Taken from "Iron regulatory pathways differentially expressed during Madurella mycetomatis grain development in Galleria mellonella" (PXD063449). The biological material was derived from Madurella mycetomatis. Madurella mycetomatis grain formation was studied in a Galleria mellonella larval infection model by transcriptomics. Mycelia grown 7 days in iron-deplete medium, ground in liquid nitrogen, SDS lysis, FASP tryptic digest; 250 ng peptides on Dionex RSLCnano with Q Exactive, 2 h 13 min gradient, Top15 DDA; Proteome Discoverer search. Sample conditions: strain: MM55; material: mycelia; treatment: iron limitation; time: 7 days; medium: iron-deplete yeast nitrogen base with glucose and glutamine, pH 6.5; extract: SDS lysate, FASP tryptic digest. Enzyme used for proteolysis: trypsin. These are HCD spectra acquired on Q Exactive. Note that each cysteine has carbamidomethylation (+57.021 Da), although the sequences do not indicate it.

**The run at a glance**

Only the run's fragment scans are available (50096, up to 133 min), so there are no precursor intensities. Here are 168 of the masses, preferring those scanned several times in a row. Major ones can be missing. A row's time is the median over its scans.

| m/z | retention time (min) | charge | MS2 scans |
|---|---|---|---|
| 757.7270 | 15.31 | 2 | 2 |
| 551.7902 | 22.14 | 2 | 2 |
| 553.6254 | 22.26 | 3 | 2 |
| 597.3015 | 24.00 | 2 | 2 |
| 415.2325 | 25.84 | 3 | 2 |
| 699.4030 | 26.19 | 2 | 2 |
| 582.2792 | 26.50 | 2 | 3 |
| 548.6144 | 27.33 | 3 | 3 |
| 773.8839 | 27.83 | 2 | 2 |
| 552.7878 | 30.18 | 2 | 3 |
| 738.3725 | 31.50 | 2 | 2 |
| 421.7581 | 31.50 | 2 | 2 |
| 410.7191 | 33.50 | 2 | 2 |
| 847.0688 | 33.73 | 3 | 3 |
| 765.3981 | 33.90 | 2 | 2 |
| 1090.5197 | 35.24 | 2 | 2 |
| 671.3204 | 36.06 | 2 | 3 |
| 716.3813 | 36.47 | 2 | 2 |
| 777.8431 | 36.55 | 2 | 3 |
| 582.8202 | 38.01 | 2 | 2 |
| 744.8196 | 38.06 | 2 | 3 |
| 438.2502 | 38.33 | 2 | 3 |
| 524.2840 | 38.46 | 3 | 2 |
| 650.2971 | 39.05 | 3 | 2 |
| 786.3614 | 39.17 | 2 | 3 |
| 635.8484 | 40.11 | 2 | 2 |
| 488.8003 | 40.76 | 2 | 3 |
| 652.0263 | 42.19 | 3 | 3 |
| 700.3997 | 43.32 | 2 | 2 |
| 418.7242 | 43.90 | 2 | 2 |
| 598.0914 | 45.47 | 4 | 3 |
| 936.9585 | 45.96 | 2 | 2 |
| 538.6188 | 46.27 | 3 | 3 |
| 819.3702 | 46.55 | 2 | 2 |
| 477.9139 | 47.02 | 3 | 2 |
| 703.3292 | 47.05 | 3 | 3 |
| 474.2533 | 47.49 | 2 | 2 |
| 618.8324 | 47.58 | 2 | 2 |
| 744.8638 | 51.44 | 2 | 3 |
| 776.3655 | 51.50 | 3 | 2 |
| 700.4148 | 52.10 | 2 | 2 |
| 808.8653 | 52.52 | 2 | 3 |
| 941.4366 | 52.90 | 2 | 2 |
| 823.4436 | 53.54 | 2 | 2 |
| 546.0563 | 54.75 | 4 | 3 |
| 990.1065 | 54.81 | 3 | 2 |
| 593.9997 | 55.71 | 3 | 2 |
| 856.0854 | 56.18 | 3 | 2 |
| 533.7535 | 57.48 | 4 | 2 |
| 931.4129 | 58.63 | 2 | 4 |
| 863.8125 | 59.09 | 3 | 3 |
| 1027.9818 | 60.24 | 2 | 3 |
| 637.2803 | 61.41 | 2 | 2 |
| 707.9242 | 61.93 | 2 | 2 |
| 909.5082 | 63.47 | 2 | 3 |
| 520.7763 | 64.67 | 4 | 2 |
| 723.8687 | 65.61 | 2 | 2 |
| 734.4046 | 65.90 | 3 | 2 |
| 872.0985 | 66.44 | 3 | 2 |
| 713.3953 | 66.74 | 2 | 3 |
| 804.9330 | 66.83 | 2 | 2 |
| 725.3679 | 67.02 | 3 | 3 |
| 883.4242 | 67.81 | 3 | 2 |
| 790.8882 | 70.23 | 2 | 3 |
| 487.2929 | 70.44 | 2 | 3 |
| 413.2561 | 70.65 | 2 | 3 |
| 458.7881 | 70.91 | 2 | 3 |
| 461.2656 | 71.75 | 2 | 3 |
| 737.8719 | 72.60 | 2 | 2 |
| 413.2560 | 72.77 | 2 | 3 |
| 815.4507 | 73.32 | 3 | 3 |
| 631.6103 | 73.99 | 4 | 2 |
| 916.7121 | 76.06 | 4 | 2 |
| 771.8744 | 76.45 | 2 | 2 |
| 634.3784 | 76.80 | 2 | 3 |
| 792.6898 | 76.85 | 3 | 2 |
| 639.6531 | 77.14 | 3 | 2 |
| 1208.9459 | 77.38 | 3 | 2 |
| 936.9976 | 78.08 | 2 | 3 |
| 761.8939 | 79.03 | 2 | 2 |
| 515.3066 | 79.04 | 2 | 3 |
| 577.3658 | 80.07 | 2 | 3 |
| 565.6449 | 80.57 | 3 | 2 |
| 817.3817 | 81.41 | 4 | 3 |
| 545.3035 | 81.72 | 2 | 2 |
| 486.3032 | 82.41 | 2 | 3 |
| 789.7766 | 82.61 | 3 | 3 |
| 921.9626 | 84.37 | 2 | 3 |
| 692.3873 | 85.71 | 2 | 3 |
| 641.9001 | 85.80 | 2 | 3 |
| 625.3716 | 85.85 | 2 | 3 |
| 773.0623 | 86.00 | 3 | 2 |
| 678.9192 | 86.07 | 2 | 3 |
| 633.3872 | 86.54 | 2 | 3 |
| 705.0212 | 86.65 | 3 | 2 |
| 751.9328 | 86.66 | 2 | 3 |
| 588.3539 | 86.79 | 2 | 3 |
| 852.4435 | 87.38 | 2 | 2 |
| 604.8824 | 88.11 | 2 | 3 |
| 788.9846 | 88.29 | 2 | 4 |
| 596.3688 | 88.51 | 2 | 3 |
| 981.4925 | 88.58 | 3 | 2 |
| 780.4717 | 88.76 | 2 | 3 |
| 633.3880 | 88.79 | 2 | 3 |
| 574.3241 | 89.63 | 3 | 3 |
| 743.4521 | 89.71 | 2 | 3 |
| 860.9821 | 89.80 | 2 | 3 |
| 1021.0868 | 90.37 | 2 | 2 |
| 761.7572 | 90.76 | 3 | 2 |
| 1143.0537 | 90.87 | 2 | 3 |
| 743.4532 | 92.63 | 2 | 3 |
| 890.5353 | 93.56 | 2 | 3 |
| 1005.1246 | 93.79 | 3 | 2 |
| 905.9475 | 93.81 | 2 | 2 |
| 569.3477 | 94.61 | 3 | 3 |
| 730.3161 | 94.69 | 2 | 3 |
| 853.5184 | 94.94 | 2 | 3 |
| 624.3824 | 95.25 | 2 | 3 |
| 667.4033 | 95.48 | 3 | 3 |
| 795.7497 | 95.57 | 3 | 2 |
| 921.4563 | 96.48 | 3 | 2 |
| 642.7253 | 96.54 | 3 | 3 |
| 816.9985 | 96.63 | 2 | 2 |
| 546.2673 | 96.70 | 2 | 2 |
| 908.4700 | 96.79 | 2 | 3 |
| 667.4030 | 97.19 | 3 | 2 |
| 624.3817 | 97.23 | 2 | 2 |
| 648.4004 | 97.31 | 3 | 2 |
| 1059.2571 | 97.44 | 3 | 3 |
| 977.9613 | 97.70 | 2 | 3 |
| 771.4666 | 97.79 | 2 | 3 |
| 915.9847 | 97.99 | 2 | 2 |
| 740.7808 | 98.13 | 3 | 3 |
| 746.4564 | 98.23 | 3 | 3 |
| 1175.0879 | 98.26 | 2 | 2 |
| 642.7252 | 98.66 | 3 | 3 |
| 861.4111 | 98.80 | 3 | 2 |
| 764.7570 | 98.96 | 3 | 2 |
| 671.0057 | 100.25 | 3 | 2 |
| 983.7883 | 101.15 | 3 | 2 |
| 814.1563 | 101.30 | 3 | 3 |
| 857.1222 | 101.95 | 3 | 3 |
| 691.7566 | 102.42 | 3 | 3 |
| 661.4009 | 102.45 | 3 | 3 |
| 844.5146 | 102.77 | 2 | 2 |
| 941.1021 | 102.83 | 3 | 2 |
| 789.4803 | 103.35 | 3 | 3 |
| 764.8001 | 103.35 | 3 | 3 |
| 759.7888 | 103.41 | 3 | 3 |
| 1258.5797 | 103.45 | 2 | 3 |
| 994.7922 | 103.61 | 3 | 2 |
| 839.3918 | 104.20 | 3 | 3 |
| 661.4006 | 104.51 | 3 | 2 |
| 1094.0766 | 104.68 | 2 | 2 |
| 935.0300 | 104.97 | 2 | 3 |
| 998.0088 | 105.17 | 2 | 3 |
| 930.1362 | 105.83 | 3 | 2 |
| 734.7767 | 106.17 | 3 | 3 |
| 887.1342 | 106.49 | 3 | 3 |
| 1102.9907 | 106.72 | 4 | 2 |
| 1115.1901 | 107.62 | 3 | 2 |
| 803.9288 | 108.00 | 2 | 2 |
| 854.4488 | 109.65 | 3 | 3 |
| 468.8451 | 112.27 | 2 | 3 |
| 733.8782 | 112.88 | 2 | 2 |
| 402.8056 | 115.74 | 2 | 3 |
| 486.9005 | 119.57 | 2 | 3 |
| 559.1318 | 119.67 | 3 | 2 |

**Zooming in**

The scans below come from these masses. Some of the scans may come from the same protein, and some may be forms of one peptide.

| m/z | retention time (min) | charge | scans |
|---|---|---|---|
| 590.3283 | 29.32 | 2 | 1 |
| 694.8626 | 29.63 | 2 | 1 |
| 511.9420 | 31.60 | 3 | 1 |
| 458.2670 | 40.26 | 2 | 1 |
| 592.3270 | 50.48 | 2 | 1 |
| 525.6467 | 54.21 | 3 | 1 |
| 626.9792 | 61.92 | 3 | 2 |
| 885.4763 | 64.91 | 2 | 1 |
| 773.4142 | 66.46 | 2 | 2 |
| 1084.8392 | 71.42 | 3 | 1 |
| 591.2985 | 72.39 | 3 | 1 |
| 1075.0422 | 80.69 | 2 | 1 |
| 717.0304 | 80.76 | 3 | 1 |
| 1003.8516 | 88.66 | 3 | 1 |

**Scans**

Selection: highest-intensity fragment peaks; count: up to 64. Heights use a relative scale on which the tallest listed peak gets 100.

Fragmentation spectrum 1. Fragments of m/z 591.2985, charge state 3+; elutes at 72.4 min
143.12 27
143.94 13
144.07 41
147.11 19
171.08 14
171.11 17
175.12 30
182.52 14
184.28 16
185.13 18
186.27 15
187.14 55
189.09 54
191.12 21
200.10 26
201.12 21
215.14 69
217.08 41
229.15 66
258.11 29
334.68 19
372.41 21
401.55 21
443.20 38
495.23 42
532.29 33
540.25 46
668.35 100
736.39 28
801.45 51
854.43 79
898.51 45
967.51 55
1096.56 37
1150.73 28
Fragment annotation: {"y1": 175.12, "a2": 189.09, "b2": 217.08, "y5^2": 334.68, "y5": 668.35, "y6": 854.43, "y7": 967.51, "y8": 1096.56}
Peptide: DTIFAQELWHEINR - fairly confident

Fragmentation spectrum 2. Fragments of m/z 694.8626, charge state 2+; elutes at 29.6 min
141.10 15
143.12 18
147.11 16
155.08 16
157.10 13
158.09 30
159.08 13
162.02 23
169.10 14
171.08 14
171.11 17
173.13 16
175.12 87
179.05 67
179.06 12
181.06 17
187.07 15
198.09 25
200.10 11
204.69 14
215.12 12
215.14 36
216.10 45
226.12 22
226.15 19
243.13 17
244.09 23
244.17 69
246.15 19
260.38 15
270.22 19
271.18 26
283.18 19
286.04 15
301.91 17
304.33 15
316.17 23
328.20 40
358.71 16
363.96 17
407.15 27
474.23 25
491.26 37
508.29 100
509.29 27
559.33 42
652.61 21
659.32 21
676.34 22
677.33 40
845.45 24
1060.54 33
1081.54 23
Fragment annotation: {"y1": 147.11, "b3-18": 198.09, "b3": 216.10, "y2-18": 226.15, "y2": 244.17, "y5": 559.33, "y9": 845.45, "y11": 1060.54}
Peptide: AGSLSQGAASPAFPK - fairly confident

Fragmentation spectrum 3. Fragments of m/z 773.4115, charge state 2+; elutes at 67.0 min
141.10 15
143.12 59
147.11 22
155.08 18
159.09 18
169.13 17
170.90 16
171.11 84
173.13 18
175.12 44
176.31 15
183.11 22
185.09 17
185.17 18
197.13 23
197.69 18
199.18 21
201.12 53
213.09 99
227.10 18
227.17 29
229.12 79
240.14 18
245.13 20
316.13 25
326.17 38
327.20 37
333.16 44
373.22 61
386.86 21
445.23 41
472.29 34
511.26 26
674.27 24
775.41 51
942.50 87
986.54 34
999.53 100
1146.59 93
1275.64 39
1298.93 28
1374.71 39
Fragment annotation: {"a2": 143.12, "int GP": 155.08, "int VP-28": 169.13, "b2": 171.11, "y1": 175.12, "int VP": 197.13, "int VE-28": 201.12, "int VE": 229.12, "int PF": 245.13, "int EVP": 326.17, "y3": 373.22, "y4": 472.29, "y8": 942.50, "y9": 999.53, "y10": 1146.59, "y11": 1275.64, "y12": 1374.71}
Peptide: AVVEFGPPFEVPTR with an M+1 precursor - confident

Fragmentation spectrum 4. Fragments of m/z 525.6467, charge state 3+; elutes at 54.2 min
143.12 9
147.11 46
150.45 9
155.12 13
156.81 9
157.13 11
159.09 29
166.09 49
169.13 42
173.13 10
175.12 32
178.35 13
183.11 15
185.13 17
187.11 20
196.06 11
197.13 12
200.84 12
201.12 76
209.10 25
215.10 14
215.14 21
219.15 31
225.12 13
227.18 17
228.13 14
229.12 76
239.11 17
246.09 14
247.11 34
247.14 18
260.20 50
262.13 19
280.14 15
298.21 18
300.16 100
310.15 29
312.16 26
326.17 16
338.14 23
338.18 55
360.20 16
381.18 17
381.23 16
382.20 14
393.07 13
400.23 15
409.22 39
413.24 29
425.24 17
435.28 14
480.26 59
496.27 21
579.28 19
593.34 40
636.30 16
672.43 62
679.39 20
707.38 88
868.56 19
Fragment annotation: {"y1": 147.11, "a2": 173.13, "b2-18": 183.11, "b2": 201.12, "y2": 260.20, "int HAA": 280.14, "int LAL": 298.21, "int DLA": 300.16, "int THA": 310.15, "int PVD": 312.16, "b3": 338.18, "b4": 409.22, "int DLAL": 413.24, "int PVDL": 425.24, "b5": 480.26, "int PVDLA": 496.27, "b6": 593.34, "y6": 672.43, "y13-17^2": 679.39, "b7": 707.38, "y8": 868.56}
Peptide: VTHAALNPVDLALLK - confident

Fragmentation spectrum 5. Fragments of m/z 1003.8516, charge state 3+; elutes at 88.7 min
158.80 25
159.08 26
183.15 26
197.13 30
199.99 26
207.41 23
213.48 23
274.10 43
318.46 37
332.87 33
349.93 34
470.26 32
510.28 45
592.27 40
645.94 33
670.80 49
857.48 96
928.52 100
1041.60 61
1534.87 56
Fragment annotation: {"b13^2": 670.80, "y9": 857.48, "y10": 928.52, "y11": 1041.60}
Peptide: HSPTPAMDFAGEVVAAGSGALLAGSPVALGTR with an M+2 precursor - tentative

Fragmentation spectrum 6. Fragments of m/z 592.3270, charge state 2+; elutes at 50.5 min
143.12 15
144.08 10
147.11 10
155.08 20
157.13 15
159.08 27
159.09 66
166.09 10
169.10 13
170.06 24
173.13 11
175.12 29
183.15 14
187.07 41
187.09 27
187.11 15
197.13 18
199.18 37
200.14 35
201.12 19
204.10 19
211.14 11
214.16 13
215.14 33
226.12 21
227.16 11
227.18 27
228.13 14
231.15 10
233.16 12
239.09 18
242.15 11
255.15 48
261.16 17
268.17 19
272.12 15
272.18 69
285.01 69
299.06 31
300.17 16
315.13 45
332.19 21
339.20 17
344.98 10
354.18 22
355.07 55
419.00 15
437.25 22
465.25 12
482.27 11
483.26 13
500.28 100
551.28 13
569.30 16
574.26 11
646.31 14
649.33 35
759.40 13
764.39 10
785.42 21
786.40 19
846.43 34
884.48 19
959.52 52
Fragment annotation: {"y1": 147.11, "Imm-W": 159.09, "int PAG": 226.12, "int GLP": 268.17, "int VDG": 272.12, "a2": 272.18, "b2": 300.17, "y3": 332.19, "int GLPA": 339.20, "int PAGQ": 354.18, "y5-17": 483.26, "y5": 500.28, "y8": 785.42, "y9": 884.48}
Peptide: WLVDGLPAGQK - confident

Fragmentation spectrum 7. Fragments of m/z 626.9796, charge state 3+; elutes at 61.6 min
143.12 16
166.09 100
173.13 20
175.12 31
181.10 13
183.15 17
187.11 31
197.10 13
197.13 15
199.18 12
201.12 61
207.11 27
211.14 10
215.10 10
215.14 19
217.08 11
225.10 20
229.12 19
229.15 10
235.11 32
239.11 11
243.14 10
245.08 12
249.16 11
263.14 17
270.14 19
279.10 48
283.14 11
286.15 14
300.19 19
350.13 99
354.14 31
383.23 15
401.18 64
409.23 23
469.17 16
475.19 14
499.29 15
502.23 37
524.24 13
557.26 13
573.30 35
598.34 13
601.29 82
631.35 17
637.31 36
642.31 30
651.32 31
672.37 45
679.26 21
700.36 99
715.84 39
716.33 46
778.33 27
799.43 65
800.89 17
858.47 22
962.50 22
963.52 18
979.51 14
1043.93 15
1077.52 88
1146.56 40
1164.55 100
Fragment annotation: -
Peptide: none found

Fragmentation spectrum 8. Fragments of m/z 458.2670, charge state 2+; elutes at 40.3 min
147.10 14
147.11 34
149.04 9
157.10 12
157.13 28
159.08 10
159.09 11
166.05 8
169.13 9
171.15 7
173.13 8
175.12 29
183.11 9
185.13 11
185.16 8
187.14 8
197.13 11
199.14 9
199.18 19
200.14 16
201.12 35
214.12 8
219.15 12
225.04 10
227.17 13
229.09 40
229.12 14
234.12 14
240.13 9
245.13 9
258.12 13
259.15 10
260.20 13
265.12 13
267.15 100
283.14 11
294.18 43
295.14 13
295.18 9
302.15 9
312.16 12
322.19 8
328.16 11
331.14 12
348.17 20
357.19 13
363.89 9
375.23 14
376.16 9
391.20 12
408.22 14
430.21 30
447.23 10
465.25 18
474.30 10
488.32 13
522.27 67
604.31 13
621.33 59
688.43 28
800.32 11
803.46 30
Fragment annotation: -
Peptide: none found

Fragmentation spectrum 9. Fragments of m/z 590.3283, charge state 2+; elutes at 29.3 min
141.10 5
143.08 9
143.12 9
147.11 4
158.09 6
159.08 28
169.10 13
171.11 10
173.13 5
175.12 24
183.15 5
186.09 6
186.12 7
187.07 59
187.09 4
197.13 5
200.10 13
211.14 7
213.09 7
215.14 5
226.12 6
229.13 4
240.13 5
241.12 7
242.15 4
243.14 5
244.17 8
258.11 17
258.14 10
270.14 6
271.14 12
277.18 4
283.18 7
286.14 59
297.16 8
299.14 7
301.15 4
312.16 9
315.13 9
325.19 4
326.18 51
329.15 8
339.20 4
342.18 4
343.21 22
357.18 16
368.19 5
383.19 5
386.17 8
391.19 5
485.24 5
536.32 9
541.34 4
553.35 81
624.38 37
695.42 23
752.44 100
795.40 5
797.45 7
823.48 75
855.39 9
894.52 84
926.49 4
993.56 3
Fragment annotation: {"int AP-28": 141.10, "int AA": 143.08, "int AV-28": 143.12, "y1-17": 158.09, "a2": 159.08, "int AP": 169.10, "int AV": 171.11, "y1": 175.12, "int PL-28": 183.15, "b2": 187.07, "int AAG": 200.10, "int PL": 211.14, "y2-17": 229.13, "int AAP": 240.13, "int AVA": 242.15, "a3": 258.14, "int AAGA": 271.14, "b3": 286.14, "int GAAP": 297.16, "y3-17": 326.18, "y3": 343.21, "b4": 357.18, "b6": 485.24, "y5-17": 536.32, "y5": 553.35, "y6": 624.38, "y7": 695.42, "y8": 752.44, "y9": 823.48, "y10": 894.52}
Peptide: DAVAAGAAPLPAR - confident

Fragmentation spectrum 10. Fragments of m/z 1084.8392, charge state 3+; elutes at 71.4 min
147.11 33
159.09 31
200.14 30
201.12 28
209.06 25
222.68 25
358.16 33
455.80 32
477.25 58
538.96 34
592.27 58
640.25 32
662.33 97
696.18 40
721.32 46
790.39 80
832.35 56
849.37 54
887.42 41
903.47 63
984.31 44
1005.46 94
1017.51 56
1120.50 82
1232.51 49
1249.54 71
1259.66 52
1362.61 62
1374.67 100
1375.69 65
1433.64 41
Fragment annotation: {"y1": 147.11, "Imm-W": 159.09, "int LS": 201.12, "int LED": 358.16, "y4": 477.25, "y5": 592.27, "b5": 662.33, "y6": 721.32, "b6": 790.39, "y7-17": 832.35, "y7": 849.37, "b7": 903.47, "y9": 1005.46, "b8": 1017.51, "y10": 1120.50, "y11-17": 1232.51, "y11": 1249.54, "y12": 1362.61, "b11": 1374.67, "y13": 1433.64}
Peptide: YNRLDQINLEDLSGTSALEDGVQEDSGWK - fairly confident

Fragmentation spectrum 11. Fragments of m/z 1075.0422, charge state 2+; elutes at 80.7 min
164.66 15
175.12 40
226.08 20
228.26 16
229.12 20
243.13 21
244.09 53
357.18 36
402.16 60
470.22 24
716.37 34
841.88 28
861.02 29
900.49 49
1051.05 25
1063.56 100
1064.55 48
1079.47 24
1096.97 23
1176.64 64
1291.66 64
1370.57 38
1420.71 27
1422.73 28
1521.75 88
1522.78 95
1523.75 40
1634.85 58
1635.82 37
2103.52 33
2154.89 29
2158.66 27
Fragment annotation: {"y1": 175.12, "int NE-18": 226.08, "int DI": 229.12, "int EL": 243.13, "int NE": 244.09, "int NEL": 357.18, "b4": 402.16, "y6": 716.37, "y8": 900.49, "y9": 1063.56, "y10": 1176.64, "y11": 1291.66, "y12": 1420.71, "y13": 1521.75, "y14": 1634.85}
Peptide: ASNELLTEDIYALQNAVER - confident

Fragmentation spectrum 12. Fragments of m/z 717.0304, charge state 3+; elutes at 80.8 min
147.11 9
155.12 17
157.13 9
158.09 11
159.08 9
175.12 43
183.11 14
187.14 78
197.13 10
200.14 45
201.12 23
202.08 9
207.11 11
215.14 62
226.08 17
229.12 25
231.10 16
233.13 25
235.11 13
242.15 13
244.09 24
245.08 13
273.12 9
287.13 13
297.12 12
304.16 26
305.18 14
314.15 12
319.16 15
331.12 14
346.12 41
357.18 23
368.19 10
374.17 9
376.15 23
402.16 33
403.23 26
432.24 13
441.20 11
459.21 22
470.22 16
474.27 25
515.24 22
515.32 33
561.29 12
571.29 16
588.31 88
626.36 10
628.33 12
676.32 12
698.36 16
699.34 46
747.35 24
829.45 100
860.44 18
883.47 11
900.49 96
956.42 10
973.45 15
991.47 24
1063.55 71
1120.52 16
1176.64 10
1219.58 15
The same neutral mass as scan 11, in a different charge state and at about the same time. Shared peaks include scan 11's b4, y1, y8, y9 and y10.
Fragment annotation: {"y1-17": 158.09, "b2": 159.08, "y1": 175.12, "int LT-28": 187.14, "int LT-18": 197.13, "int DI-28": 201.12, "int SN": 202.08, "int YA-28": 207.11, "int LT": 215.14, "int NE-18": 226.08, "int DI": 229.12, "int TE": 231.10, "int YA": 235.11, "int LQ": 242.15, "int NE": 244.09, "int ED": 245.08, "b3": 273.12, "y2-17": 287.13, "y2": 304.16, "int QNA": 314.15, "int SNE": 331.12, "int TED": 346.12, "int NEL": 357.18, "a4": 374.17, "b4": 402.16, "y3": 403.23, "int LTED": 459.21, "y4": 474.27, "b5": 515.24, "y5-17": 571.29, "y5": 588.31, "b6": 628.33, "y6-18": 698.36, "y6-17": 699.34, "y7": 829.45, "y8-17": 883.47, "y8": 900.49, "b9-17": 956.42, "b9": 973.45, "y9": 1063.55, "y10": 1176.64}
Peptide: ASNELLTEDIYALQNAVER - confident

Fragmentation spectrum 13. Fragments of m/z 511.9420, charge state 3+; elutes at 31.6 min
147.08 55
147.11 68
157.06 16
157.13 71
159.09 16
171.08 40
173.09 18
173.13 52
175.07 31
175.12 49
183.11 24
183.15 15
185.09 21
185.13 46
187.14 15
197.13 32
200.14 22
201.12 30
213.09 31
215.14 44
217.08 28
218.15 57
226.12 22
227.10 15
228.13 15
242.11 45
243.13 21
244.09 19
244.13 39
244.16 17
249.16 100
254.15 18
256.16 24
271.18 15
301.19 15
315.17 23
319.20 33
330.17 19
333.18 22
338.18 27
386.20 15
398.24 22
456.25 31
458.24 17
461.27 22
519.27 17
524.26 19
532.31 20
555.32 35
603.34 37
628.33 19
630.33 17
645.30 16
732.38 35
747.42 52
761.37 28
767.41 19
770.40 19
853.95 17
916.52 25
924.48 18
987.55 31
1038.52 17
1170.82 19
Fragment annotation: -
Peptide: none found

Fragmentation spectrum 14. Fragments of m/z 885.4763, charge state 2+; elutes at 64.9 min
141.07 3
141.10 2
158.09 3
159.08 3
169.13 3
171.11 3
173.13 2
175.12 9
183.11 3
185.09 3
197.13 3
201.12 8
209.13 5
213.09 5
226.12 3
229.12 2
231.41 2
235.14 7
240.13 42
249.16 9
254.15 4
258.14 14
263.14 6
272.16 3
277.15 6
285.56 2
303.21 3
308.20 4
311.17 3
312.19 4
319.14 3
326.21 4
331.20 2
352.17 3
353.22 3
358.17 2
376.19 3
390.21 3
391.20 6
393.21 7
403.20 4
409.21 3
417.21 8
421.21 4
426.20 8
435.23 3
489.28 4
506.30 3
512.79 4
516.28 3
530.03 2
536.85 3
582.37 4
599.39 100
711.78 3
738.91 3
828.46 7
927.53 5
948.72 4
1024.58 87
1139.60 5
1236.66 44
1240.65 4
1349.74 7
Fragment annotation: {"b2-18": 141.07, "y1-17": 158.09, "b2": 159.08, "int PV-28": 169.13, "int TV-28": 173.13, "y1": 175.12, "int TV-18": 183.11, "int PD-28": 185.09, "int PV": 197.13, "int TV": 201.12, "int PD": 213.09, "int VY-28": 235.14, "b3-18": 240.13, "int YL-28": 249.16, "b3": 258.14, "int VY": 263.14, "int YL": 277.15, "int PVN": 311.17, "int PTL": 312.19, "a4": 393.21, "b4-18": 403.20, "int PDPV": 409.21, "b4": 421.21, "int DPVN": 426.20, "y9^2": 512.79, "b5-18": 516.28, "y5-17": 582.37, "y5": 599.39, "y7": 828.46, "y8": 927.53, "y9": 1024.58, "y10": 1139.60, "y11": 1236.66, "y12": 1349.74}
Peptide: GTVYLPDPVNDPTLIR - confident

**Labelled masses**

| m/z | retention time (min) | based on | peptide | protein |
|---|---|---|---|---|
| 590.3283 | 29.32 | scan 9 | DAVAAGAAPLPAR | Uncharacterized protein (A0A175VSY0) |
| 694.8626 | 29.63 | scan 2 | AGSLSQGAASPAFPK | Glycerol-3-phosphate O-acyltransferase 1 (A0A175WDJ9) |
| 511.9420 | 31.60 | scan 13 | unassigned | - |
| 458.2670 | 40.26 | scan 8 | unassigned | - |
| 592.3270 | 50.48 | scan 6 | WLVDGLPAGQK | Transmembrane 9 superfamily member (A0A175W420) |
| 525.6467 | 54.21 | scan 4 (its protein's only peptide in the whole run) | VTHAALNPVDLALLK | Quinone-oxidoreductase, chloroplastic (A0A175W398) (rests on one peptide) |
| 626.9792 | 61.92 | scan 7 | unassigned | - |
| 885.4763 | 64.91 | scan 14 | GTVYLPDPVNDPTLIR | Glycerol-3-phosphate O-acyltransferase 1 (A0A175WDJ9) |
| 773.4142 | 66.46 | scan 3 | AVVEFGPPFEVPTR with an M+1 precursor | Glycerol-3-phosphate O-acyltransferase 1 (A0A175WDJ9) |
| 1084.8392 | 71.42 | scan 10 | YNRLDQINLEDLSGTSALEDGVQEDSGWK | Transmembrane 9 superfamily member (A0A175W420) |
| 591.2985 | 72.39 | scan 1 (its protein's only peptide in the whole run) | DTIFAQELWHEINR | MED17 (rests on one peptide) |
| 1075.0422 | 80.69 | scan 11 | ASNELLTEDIYALQNAVER | Uncharacterized protein (A0A175VSY0) |
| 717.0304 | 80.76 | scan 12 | ASNELLTEDIYALQNAVER | Uncharacterized protein (A0A175VSY0) |
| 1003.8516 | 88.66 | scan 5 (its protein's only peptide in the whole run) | HSPTPAMDFAGEVVAAGSGALLAGSPVALGTR with an M+2 precursor (uncertain) | Quinone-oxidoreductase, chloroplastic (A0A175W398), if the peptide is right (rests on one peptide) |

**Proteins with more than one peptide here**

- Scans 2, 3 and 14: 3 peptides of Glycerol-3-phosphate O-acyltransferase 1 (MMYC01_202733, A0A175WDJ9). These scans cover residues 9-23, 131-146 and 311-324 of its 795 residues.
- Scans 6 and 10: 2 peptides of Transmembrane 9 superfamily member (MMYC01_205880, A0A175W420). These scans cover residues 138-148 and 301-329 of its 643 residues.
- Scans 9, 11 and 12: 2 peptides of Uncharacterized protein (MMYC01_208774, A0A175VSY0). These scans cover residues 31-43 and 77-95 of its 115 residues.